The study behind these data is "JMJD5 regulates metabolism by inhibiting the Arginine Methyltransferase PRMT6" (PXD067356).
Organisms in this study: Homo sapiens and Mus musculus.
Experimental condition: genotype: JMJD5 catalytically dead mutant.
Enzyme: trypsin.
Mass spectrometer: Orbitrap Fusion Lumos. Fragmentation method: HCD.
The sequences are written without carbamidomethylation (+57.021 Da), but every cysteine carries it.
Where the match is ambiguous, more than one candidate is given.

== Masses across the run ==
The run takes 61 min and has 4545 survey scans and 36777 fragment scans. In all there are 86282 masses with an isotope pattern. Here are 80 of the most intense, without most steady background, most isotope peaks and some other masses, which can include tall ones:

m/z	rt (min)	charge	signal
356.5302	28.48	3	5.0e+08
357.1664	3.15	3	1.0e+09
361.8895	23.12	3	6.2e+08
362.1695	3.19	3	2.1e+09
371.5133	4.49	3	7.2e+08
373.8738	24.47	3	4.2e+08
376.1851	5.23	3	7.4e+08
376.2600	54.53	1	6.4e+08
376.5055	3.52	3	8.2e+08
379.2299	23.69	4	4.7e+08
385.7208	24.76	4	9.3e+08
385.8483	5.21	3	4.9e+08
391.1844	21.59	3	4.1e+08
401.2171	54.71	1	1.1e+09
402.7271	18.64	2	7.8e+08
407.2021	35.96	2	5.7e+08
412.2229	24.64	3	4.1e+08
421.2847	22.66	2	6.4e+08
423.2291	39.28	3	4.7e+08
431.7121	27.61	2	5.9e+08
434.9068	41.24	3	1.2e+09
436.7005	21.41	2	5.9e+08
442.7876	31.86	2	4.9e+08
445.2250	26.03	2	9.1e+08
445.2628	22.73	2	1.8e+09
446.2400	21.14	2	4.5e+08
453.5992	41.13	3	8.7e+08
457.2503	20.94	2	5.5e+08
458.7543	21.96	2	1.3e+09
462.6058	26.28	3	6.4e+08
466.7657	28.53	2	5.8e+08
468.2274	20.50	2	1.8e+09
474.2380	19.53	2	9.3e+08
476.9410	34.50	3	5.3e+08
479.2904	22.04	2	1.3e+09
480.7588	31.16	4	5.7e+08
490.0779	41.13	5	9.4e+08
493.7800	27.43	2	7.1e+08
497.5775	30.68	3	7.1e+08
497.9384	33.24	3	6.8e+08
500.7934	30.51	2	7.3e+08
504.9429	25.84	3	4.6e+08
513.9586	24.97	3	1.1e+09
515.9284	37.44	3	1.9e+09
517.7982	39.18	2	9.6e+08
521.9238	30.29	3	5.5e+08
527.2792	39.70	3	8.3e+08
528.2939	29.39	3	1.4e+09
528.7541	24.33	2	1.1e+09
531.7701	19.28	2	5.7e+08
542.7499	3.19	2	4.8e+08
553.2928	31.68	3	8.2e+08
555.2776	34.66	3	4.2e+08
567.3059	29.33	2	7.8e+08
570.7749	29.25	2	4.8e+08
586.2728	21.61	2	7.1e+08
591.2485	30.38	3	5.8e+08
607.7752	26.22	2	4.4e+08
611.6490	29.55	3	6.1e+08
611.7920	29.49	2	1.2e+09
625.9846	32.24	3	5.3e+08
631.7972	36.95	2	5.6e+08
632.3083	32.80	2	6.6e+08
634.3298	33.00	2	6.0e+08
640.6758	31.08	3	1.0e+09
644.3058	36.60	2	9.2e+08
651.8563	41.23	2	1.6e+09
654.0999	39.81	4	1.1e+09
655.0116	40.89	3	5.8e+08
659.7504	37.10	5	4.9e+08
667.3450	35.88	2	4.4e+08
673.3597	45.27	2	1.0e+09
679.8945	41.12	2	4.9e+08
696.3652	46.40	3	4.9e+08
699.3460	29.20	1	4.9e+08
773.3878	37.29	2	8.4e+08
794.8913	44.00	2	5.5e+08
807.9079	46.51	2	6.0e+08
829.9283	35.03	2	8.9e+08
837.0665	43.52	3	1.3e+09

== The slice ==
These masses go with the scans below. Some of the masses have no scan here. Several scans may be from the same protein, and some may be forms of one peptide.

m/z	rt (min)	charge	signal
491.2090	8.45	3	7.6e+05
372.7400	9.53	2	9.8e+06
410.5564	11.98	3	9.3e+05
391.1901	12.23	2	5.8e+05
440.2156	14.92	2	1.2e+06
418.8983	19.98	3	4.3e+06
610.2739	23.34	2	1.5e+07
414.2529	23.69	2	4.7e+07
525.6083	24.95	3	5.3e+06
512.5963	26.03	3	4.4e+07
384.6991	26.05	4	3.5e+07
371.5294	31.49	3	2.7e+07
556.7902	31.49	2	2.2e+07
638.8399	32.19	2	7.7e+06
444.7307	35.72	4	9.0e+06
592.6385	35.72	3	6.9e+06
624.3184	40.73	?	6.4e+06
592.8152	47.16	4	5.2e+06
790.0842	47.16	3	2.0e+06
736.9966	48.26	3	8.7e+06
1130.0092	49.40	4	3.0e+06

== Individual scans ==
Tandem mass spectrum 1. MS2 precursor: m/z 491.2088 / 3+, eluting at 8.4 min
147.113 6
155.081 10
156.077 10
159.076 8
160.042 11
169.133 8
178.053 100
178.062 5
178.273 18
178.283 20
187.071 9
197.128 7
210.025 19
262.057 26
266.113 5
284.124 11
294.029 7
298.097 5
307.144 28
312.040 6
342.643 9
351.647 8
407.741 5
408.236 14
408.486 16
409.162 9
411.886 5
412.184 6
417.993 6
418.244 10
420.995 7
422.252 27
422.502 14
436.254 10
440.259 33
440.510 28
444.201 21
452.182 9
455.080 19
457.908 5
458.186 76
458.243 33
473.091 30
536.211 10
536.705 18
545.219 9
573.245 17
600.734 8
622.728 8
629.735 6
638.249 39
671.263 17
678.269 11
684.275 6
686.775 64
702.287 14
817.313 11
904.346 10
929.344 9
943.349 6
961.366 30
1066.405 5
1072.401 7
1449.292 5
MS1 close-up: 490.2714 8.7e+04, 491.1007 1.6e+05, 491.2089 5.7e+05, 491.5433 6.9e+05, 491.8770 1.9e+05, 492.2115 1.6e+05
Matched peaks:
147.113 → y1
307.144 → y2
444.201 → y3
573.245 → y4
702.287 → y5
351.647 → y5²⁺
817.313 → y6
409.162 → y6²⁺
904.346 → y7
961.366 → y8
545.219 → y9²⁺
638.249 → y11²⁺
686.775 → y12²⁺
458.186 → y12³⁺
197.128 → b2
684.275 → y5-H2O
342.643 → y5-H2O²⁺
943.349 → y8-H2O
1072.401 → y9-NH3
536.211 → y9-H2O²⁺
536.705 → y9-NH3²⁺
600.734 → y10-H2O²⁺
629.735 → y11-NH3²⁺
169.133 → a2
266.113 → internal PGE-H2O
284.124 → internal PGE
412.184 → internal PGEQ
Candidates: {"VPGEQGSDEEHCK": "99%"}
Source protein: Protein timeless homolog (TIMELESS, Q9UNS1)

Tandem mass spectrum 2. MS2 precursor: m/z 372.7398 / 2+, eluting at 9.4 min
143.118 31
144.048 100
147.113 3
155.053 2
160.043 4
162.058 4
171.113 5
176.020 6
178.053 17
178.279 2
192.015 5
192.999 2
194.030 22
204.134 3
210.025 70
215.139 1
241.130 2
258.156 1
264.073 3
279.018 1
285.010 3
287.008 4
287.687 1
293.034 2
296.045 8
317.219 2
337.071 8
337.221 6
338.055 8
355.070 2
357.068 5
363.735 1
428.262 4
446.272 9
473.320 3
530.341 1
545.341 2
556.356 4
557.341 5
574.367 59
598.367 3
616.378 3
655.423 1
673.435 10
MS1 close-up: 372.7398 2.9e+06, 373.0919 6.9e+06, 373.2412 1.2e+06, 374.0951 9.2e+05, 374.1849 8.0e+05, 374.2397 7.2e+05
Matched peaks:
147.113 → y1
204.134 → y2
317.219 → y3
473.320 → y4
574.367 → y5
287.687 → y5²⁺
673.435 → y6
337.221 → y6²⁺
171.113 → b2
428.262 → b4
598.367 → b6
556.356 → y5-H2O
557.341 → y5-NH3
655.423 → y6-H2O
143.118 → a2
363.735 → parent-H2O²⁺
Candidates: {"AVTRIGK": "99%"}
Source protein: MLX-interacting protein (MLXIP, Q9HAP2)

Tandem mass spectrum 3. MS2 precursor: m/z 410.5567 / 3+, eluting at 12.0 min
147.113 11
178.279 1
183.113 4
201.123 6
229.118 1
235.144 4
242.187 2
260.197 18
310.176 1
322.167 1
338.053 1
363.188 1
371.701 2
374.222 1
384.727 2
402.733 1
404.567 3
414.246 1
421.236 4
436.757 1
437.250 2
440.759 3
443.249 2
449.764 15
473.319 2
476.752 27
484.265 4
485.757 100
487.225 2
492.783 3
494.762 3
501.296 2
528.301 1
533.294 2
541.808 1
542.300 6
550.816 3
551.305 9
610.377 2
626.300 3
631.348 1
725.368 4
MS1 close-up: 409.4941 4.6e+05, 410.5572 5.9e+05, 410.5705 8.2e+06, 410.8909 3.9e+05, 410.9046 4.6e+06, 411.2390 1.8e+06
Matched peaks:
147.113 → y1
473.319 → y4
610.377 → y5
374.222 → y6²⁺
402.733 → y7²⁺
484.265 → y8²⁺
235.144 → a2
Candidates: {"YVYGHHGIRK": "90%"}
Source protein: Solute carrier family 25 member 16 (SLC25A16, P16260)

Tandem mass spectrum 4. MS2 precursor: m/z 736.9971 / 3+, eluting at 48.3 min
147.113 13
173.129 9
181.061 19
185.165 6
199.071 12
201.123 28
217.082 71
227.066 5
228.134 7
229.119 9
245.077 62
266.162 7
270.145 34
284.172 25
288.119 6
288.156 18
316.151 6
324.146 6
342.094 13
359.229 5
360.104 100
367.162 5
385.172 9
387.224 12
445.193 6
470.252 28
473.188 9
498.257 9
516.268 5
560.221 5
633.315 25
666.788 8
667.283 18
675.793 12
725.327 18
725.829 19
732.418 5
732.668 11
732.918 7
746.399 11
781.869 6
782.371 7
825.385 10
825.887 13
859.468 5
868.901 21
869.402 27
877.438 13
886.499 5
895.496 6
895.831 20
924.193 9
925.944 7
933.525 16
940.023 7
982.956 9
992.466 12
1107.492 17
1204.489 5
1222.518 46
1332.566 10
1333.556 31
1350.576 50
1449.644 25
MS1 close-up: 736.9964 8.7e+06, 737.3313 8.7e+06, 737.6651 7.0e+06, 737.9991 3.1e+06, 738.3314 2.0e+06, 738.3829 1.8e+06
Matched peaks:
147.113 → y1
284.172 → y2
470.252 → y3
633.315 → y4
746.399 → y5
877.438 → y6
992.466 → y7
1107.492 → y8
1222.518 → y9
1350.576 → y10
675.793 → y10²⁺
1449.644 → y11
725.327 → y11²⁺
781.869 → y12²⁺
825.385 → y13²⁺
868.901 → y14²⁺
982.956 → y16²⁺
245.077 → b2
360.104 → b3
473.188 → b4
560.221 → b5
266.162 → y2-H2O
1333.556 → y10-NH3
666.788 → y10-H2O²⁺
667.283 → y10-NH3²⁺
227.066 → b2-H2O
342.094 → b3-H2O
217.082 → a2
445.193 → a4
173.129 → internal LS-CO
201.123 → internal LS
228.134 → internal VQ
229.119 → internal DL
270.145 → internal LSS-H2O
288.156 → internal LSS
316.151 → internal DLS
324.146 → internal WH
387.224 → internal SSLV
725.829 → y11²⁺ M+1
782.371 → y12²⁺ M+1
825.887 → y13²⁺ M+1
869.402 → y14²⁺ M+1
Candidates: {"DEDLSSLVQDDDMLYWHK": "99%"}
Source protein: MLX-interacting protein (MLXIP, Q9HAP2)

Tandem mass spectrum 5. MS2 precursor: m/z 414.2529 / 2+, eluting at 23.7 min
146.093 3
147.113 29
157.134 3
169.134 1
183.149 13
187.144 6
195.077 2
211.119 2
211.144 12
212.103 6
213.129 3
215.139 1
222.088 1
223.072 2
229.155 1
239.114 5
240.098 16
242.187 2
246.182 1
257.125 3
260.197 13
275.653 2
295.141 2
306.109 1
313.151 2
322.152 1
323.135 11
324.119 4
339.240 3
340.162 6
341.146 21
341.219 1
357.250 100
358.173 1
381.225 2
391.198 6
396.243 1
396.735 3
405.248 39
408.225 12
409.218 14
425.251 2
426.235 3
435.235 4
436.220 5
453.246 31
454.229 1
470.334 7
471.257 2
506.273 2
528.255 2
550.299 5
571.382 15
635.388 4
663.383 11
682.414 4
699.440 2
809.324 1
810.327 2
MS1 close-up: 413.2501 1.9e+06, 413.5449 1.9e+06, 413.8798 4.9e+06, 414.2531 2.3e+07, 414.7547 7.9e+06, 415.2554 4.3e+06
Matched peaks:
147.113 → y1
260.197 → y2
357.250 → y3
470.334 → y4
571.382 → y5
699.440 → y6
257.125 → b2
358.173 → b3
471.257 → b4
242.187 → y2-H2O
339.240 → y3-H2O
682.414 → y6-NH3
341.219 → y6-H2O²⁺
239.114 → b2-H2O
240.098 → b2-NH3
340.162 → b3-H2O
341.146 → b3-NH3
453.246 → b4-H2O
454.229 → b4-NH3
550.299 → b5-H2O
663.383 → b6-H2O
405.248 → parent-H2O²⁺
183.149 → internal IP-CO
187.144 → internal TI-CO
211.144 → internal IP
215.139 → internal TI
Candidates: {"QQTIPLK": "99%"}
Source protein: HAUS augmin-like complex subunit 1 (HAUS1, Q96CS2)

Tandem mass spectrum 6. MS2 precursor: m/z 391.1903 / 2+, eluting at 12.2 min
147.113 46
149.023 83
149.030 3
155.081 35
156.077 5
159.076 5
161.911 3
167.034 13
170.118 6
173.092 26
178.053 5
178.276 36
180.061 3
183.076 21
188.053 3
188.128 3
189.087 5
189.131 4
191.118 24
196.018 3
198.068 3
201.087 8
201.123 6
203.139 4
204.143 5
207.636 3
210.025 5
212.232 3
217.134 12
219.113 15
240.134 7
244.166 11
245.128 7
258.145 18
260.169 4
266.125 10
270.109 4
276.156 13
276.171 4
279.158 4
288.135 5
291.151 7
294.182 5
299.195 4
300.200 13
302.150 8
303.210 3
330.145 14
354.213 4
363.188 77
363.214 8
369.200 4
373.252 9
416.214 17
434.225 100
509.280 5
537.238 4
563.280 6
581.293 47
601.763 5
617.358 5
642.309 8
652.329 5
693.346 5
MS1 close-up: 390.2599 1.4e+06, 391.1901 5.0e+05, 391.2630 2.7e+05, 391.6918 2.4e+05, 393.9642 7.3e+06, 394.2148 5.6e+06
Matched peaks:
147.113 → y1
276.156 → y2
363.188 → y3
434.225 → y4
581.293 → y5
291.151 → y5²⁺
652.329 → y6
201.087 → b2
258.145 → y2-H2O
416.214 → y4-H2O
563.280 → y5-H2O
183.076 → b2-H2O
330.145 → b3-H2O
173.092 → a2
159.076 → internal AS
191.118 → internal AF-CO
219.113 → internal AF
Candidates: {"EAFASEK": "99%"}
Source protein: Protein timeless homolog (TIMELESS, Q9UNS1)

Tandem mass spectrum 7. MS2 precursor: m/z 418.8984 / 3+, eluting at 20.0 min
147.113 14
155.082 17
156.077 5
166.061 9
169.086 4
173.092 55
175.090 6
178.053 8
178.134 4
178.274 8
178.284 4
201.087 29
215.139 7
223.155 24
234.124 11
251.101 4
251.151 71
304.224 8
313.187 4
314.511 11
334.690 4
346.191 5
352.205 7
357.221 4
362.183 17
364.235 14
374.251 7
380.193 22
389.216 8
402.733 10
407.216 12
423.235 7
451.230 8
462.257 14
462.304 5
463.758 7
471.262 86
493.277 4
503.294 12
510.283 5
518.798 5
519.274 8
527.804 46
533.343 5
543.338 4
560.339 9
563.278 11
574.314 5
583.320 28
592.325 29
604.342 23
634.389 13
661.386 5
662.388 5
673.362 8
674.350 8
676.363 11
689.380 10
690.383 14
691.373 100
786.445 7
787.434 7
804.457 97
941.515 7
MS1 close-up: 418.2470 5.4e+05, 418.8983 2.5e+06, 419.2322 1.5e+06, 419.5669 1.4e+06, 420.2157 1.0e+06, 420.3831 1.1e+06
Matched peaks:
147.113 → y1
374.251 → y3
503.294 → y4
604.342 → y5
691.373 → y6
346.191 → y6²⁺
804.457 → y7
402.733 → y7²⁺
941.515 → y8
471.262 → y8²⁺
314.511 → y8³⁺
527.804 → y9²⁺
352.205 → y9³⁺
592.325 → y10²⁺
201.087 → b2
451.230 → b4
519.274 → b9²⁺
357.221 → y3-NH3
673.362 → y6-H2O
674.350 → y6-NH3
786.445 → y7-H2O
787.434 → y7-NH3
462.257 → y8-H2O²⁺
518.798 → y9-H2O²⁺
583.320 → y10-H2O²⁺
173.092 → a2
423.235 → a4
223.155 → internal LH-CO
251.151 → internal LH
362.183 → internal ELH-H2O
364.235 → internal LHL
380.193 → internal ELH
493.277 → internal ELHL
Candidates: {"AELHLSTERAK": "99%"}
Source protein: HAUS augmin-like complex subunit 1 (HAUS1, Q96CS2)

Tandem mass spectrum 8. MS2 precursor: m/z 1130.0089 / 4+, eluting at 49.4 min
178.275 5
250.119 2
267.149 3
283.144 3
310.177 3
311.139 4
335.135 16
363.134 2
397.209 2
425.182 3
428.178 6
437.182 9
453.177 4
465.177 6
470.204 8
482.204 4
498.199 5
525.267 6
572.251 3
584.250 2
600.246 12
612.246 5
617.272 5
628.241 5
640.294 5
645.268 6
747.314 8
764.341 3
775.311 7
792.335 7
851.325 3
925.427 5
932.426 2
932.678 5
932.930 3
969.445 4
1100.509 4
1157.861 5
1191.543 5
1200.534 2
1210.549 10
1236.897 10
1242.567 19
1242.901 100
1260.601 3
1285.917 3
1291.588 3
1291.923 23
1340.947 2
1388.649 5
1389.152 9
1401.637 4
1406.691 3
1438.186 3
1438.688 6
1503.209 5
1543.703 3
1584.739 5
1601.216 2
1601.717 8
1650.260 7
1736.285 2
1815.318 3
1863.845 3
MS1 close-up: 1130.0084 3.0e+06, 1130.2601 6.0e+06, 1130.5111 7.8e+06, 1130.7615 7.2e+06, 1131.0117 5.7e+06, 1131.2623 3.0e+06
Matched peaks:
310.177 → y2
397.209 → y3
525.267 → y4
640.294 → y5
925.427 → y8
1406.691 → y12
1388.649 → y24²⁺
1438.186 → y25²⁺
1242.567 → y33³⁺
1291.588 → y34³⁺
335.135 → b3
498.199 → b4
645.268 → b5
792.335 → b6
628.241 → b5-NH3
775.311 → b6-NH3
470.204 → a4
617.272 → a5
764.341 → a6
425.182 → internal NYF
428.178 → internal PGTGD
437.182 → internal YCL
482.204 → internal GNYF
572.251 → internal NYFF
600.246 → internal YYCL
1389.152 → y24²⁺ M+1
1438.688 → y25²⁺ M+1
Candidates: {"YGNYFFPGTGDMYEVGAESGRYYCLNVPLRDGIDDQSYK": "90%"}
Source protein: Histone deacetylase 3 (HDAC3, O15379)

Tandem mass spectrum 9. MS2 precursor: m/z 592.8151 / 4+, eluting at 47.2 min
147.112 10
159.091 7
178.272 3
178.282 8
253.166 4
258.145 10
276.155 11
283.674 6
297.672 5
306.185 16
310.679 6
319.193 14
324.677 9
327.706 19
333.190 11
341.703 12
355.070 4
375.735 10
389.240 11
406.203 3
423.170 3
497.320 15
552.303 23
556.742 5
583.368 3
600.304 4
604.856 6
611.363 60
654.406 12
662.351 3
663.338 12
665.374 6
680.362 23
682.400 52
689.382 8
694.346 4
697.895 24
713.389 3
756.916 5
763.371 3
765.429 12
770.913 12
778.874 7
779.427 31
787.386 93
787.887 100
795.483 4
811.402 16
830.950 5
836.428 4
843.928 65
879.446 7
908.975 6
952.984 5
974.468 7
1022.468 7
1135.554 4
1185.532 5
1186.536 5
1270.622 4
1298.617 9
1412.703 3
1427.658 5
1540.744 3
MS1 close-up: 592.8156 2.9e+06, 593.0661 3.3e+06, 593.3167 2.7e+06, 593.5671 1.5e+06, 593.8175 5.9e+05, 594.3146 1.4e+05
Matched peaks:
147.112 → y1
276.155 → y2
389.240 → y3
552.303 → y4
680.362 → y5
811.402 → y6
406.203 → y6²⁺
974.468 → y7
694.346 → y10²⁺
787.386 → y11²⁺
843.928 → y12²⁺
879.446 → y13²⁺
497.320 → b4
611.363 → b5
306.185 → b5²⁺
682.400 → b6
341.703 → b6²⁺
795.483 → b7
604.856 → b10²⁺
697.895 → b11²⁺
779.427 → b12²⁺
908.975 → b14²⁺
258.145 → y2-H2O
662.351 → y5-H2O
663.338 → y5-NH3
778.874 → y11-NH3²⁺
253.166 → b2-NH3
297.672 → b5-NH3²⁺
665.374 → b6-NH3
333.190 → b6-NH3²⁺
689.382 → b11-NH3²⁺
770.913 → b12-NH3²⁺
836.428 → b13-NH3²⁺
583.368 → a5
654.406 → a6
423.170 → internal YMQ
600.304 → internal WRAW
159.091 → immonium W
787.887 → y11²⁺ M+1
Candidates: {"IRLNNAIWRAWYMQYLEK": "99%"}
Source protein: MLX-interacting protein (MLXIP, Q9HAP2)

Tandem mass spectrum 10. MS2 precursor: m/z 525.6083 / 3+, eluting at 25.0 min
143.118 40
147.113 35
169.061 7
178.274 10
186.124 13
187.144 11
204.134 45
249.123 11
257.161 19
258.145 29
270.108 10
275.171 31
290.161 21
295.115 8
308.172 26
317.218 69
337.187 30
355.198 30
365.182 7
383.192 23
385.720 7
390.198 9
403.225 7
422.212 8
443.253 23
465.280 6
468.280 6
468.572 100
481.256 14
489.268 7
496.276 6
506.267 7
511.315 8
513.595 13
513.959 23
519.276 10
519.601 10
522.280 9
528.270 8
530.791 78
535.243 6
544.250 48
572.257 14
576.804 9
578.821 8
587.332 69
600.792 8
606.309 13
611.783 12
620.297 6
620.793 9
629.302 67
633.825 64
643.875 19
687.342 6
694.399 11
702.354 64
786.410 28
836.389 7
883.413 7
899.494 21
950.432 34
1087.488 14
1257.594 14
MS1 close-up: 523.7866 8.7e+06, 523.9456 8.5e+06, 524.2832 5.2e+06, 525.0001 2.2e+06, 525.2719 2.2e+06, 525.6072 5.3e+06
Matched peaks:
147.113 → y1
204.134 → y2
317.218 → y3
519.276 → y5
606.309 → y6
883.413 → y8
576.804 → y10²⁺
633.825 → y11²⁺
702.354 → y12²⁺
468.572 → y12³⁺
506.267 → y13³⁺
308.172 → b3
422.212 → b4
403.225 → b7²⁺
528.270 → b9²⁺
1257.594 → b11
629.302 → b11²⁺
186.124 → y2-H2O
290.161 → b3-H2O
620.297 → b11-H2O²⁺
620.793 → b11-NH3²⁺
143.118 → a2
519.601 → parent-NH3³⁺
Candidates: {"GLHNLRNYSSDLGK via the M+1 peak": "99%"}
Source protein: Protein timeless homolog (TIMELESS, Q9UNS1)

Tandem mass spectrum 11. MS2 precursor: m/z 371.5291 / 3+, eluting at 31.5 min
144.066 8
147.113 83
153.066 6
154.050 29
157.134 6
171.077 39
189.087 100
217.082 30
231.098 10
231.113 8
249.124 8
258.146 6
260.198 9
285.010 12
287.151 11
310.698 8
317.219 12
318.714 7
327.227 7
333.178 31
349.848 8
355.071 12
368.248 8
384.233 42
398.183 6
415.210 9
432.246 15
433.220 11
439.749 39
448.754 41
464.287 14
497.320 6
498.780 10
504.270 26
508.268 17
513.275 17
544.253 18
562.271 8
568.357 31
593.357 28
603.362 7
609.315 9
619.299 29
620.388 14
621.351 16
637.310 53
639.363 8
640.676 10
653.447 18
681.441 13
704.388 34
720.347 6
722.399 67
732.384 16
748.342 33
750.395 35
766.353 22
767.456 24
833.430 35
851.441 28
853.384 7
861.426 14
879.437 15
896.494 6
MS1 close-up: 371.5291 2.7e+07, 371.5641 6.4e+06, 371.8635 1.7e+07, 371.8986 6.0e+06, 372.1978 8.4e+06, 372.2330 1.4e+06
Matched peaks:
147.113 → y1
260.198 → y2
317.219 → y3
464.287 → y4
620.388 → y5
310.698 → y5²⁺
767.456 → y6
384.233 → y6²⁺
896.494 → y7
448.754 → y7²⁺
513.275 → y8²⁺
217.082 → b2
853.384 → b7
603.362 → y5-NH3
439.749 → y7-H2O²⁺
504.270 → y8-H2O²⁺
189.087 → a2
415.210 → internal EFR-H2O
433.220 → internal EFR
508.268 → internal FRFG
Candidates: {"SEEFRFGIK": "99%"}
Source protein: HAUS augmin-like complex subunit 1 (HAUS1, Q96CS2)

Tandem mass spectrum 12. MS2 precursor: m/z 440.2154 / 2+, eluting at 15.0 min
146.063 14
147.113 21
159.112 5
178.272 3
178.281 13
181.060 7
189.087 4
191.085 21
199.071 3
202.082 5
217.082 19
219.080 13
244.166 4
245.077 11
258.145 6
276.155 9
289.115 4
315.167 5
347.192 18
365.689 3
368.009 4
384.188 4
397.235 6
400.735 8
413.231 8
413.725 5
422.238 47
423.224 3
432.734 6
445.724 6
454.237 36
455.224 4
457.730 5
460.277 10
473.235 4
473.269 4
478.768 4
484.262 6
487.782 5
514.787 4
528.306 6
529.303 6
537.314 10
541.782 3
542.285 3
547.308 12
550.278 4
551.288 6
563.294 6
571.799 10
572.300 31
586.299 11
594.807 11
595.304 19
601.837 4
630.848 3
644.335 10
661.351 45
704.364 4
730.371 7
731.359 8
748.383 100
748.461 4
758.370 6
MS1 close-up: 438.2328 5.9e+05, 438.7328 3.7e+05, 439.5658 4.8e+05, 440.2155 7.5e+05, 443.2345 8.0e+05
Matched peaks:
147.113 → y1
276.155 → y2
347.192 → y3
460.277 → y4
547.308 → y5
661.351 → y6
748.383 → y7
219.080 → b2
258.145 → y2-H2O
529.303 → y5-H2O
730.371 → y7-H2O
731.359 → y7-NH3
365.689 → y7-H2O²⁺
191.085 → a2
202.082 → internal SN
289.115 → internal SNS
315.167 → internal NSL
Candidates: {"MSNSLAEK": "99%"}
Source protein: Teashirt homolog 3 (TSHZ3, Q63HK5)

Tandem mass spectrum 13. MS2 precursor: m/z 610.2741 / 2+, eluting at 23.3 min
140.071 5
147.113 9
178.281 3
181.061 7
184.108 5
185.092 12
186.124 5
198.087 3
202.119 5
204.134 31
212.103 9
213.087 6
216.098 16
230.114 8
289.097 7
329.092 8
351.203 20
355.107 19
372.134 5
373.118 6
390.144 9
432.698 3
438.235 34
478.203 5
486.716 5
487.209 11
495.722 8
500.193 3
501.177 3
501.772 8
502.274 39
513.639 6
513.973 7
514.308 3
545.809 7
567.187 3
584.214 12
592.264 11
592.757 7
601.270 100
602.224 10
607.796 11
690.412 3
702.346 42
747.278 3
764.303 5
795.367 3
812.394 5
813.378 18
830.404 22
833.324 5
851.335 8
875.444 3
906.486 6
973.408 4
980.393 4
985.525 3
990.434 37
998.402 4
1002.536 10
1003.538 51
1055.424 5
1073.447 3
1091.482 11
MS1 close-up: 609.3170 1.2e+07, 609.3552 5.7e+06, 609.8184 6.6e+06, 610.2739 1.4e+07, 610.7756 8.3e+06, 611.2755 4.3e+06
Matched peaks:
147.113 → y1
204.134 → y2
351.203 → y3
438.235 → y4
702.346 → y6
830.404 → y7
990.434 → y8
495.722 → y8²⁺
1091.482 → y9
230.114 → b2
390.144 → b3
186.124 → y2-H2O
812.394 → y7-H2O
813.378 → y7-NH3
973.408 → y8-NH3
486.716 → y8-H2O²⁺
487.209 → y8-NH3²⁺
212.103 → b2-H2O
213.087 → b2-NH3
372.134 → b3-H2O
373.118 → b3-NH3
500.193 → b4-H2O
501.177 → b4-NH3
602.224 → b5-NH3
764.303 → b6-H2O
851.335 → b7-H2O
998.402 → b8-H2O
1055.424 → b9-H2O
202.119 → a2
601.270 → parent-H2O²⁺
289.097 → internal CQ
Candidates: {"QTCQTYSFGK": "99%"}
Source protein: MLX-interacting protein (MLXIP, Q9HAP2)

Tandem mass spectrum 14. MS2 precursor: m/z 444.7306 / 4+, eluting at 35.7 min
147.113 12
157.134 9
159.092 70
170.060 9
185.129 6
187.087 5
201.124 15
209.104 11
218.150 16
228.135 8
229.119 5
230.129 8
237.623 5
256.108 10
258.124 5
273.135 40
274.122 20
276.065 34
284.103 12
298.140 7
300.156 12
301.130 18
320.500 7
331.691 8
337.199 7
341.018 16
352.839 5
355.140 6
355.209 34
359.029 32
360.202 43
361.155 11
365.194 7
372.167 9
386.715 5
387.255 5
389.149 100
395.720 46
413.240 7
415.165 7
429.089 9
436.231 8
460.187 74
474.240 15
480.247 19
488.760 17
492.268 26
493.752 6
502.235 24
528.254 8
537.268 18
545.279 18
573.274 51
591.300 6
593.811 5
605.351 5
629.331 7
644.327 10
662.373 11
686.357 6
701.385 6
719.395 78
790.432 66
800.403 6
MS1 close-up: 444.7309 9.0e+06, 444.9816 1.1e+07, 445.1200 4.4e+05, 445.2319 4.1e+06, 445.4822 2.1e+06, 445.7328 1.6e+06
Matched peaks:
147.113 → y1
218.150 → y2
355.209 → y3
492.268 → y4
605.351 → y5
662.373 → y6
331.691 → y6²⁺
719.395 → y7
360.202 → y7²⁺
790.432 → y8
395.720 → y8²⁺
488.760 → y9²⁺
274.122 → b2
389.149 → b3
502.235 → b4
573.274 → b5
686.357 → b6
800.403 → b7
201.124 → y2-NH3
337.199 → y3-H2O
480.247 → y9-NH3²⁺
537.268 → y10-NH3²⁺
593.811 → y11-NH3²⁺
629.331 → y12-NH3²⁺
256.108 → b2-H2O
361.155 → a3
474.240 → a4
545.279 → a5
157.134 → internal IA-CO
185.129 → internal IA
209.104 → internal HA
228.135 → internal IN
229.119 → internal DI
230.129 → internal WA-CO
258.124 → internal WA
273.135 → internal NW-CO
276.065 → internal CD
300.156 → internal DIA
301.130 → internal NW
365.194 → internal GGLH
372.167 → internal NWA
413.240 → internal DIAI
460.187 → internal CDIA
159.092 → immonium W
Candidates: {"ICDIAINWAGGLHHAK": "99%"}
Source protein: Histone deacetylase 3 (HDAC3, O15379)

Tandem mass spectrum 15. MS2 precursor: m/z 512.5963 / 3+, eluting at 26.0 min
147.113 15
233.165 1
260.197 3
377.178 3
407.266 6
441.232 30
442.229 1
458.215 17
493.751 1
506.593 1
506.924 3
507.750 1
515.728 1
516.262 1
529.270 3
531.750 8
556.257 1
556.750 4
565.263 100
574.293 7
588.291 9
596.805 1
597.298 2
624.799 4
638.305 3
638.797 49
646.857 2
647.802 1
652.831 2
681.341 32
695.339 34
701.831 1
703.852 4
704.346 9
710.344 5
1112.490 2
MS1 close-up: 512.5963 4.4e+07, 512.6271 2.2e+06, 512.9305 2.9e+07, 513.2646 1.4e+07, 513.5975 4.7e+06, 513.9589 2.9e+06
Matched peaks:
147.113 → y1
260.197 → y2
407.266 → y3
441.232 → y10³⁺
442.229 → b7²⁺
507.750 → b8²⁺
565.263 → b9²⁺
638.797 → b10²⁺
695.339 → b11²⁺
652.831 → y10-NH3²⁺
710.344 → y11-NH3²⁺
1112.490 → b9-NH3
556.257 → b9-H2O²⁺
556.750 → b9-NH3²⁺
506.593 → parent-H2O³⁺
506.924 → parent-NH3³⁺
Candidates: {"VDNRRQNMDFLK": "90%"}
Source protein: HAUS augmin-like complex subunit 1 (HAUS1, Q96CS2)

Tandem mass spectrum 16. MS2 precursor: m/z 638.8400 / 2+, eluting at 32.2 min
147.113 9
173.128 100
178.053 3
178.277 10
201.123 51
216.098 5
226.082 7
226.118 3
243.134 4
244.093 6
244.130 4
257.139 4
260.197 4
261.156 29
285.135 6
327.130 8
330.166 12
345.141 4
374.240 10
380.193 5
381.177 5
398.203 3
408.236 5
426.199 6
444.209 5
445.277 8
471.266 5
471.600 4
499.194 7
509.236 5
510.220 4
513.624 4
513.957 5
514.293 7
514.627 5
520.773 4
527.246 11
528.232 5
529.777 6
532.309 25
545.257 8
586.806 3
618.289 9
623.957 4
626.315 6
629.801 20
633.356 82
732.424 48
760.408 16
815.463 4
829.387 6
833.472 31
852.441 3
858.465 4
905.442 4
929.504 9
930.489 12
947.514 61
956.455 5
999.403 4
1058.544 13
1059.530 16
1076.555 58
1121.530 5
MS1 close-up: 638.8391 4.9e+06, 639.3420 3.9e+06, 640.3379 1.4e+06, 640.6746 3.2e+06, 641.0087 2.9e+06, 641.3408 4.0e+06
Matched peaks:
147.113 → y1
261.156 → y2
374.240 → y3
445.277 → y4
532.309 → y5
633.356 → y6
732.424 → y7
833.472 → y8
947.514 → y9
1076.555 → y10
201.123 → b2
330.166 → b3
444.209 → b4
545.257 → b5
244.130 → y2-NH3
514.293 → y5-H2O
815.463 → y8-H2O
408.236 → y8-H2O²⁺
929.504 → y9-H2O
930.489 → y9-NH3
1058.544 → y10-H2O
1059.530 → y10-NH3
529.777 → y10-H2O²⁺
586.806 → y11-NH3²⁺
426.199 → b4-H2O
527.246 → b5-H2O
528.232 → b5-NH3
626.315 → b6-H2O
173.128 → a2
216.098 → internal NT
226.082 → internal EN-H2O
243.134 → internal LE
244.093 → internal EN
327.130 → internal ENT-H2O
345.141 → internal ENT
Candidates: {"SLENTVTSAINK": "99%"}
Source protein: Teashirt homolog 3 (TSHZ3, Q63HK5)

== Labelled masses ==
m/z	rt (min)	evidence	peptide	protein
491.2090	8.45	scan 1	VPGEQGSDEEHCK	TIMELESS
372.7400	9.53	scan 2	AVTRIGK	MLXIP
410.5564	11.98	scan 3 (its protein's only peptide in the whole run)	YVYGHHGIRK	SLC25A16 (rests on one peptide)
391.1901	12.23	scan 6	EAFASEK	TIMELESS
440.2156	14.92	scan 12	MSNSLAEK	TSHZ3
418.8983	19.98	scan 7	AELHLSTERAK	HAUS1
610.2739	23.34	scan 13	QTCQTYSFGK	MLXIP
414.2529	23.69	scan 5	QQTIPLK	HAUS1
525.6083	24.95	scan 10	GLHNLRNYSSDLGK via the M+1 peak	TIMELESS
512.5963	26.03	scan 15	VDNRRQNMDFLK	HAUS1
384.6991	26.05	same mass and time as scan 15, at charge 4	VDNRRQNMDFLK	HAUS1
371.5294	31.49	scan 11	SEEFRFGIK	HAUS1
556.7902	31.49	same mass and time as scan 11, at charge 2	SEEFRFGIK	HAUS1
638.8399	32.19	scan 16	SLENTVTSAINK	TSHZ3
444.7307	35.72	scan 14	ICDIAINWAGGLHHAK	HDAC3
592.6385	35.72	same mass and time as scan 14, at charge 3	ICDIAINWAGGLHHAK	HDAC3
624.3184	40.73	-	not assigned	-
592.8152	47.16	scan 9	IRLNNAIWRAWYMQYLEK	MLXIP
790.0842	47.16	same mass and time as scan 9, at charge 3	IRLNNAIWRAWYMQYLEK	MLXIP
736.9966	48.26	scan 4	DEDLSSLVQDDDMLYWHK	MLXIP
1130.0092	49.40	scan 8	YGNYFFPGTGDMYEVGAESGRYYCLNVPLRDGIDDQSYK	HDAC3

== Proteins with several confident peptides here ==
- Scans 1, 6 and 10: 3 peptides of Protein timeless homolog (TIMELESS, Q9UNS1). These scans cover residues 122-128, 300-313 and 1115-1127 of its 1208 residues.
- Scans 2, 4, 9 and 13: 4 peptides of MLX-interacting protein (MLXIP, Q9HAP2). These scans cover residues 105-114, 160-177, 238-255 and 908-914 of its 919 residues.
- Scans 5, 7, 11 and 15: 4 peptides of HAUS augmin-like complex subunit 1 (HAUS1, Q96CS2). These scans cover residues 164-186, 189-197 and 229-235 of its 278 residues.
- Scans 8 and 14: 2 peptides of Histone deacetylase 3 (HDAC3, O15379). These scans cover residues 122-137 and 195-233 of its 428 residues.
- Scans 12 and 16: 2 peptides of Teashirt homolog 3 (TSHZ3, Q63HK5). These scans cover residues 525-536 and 753-760 of its 1081 residues.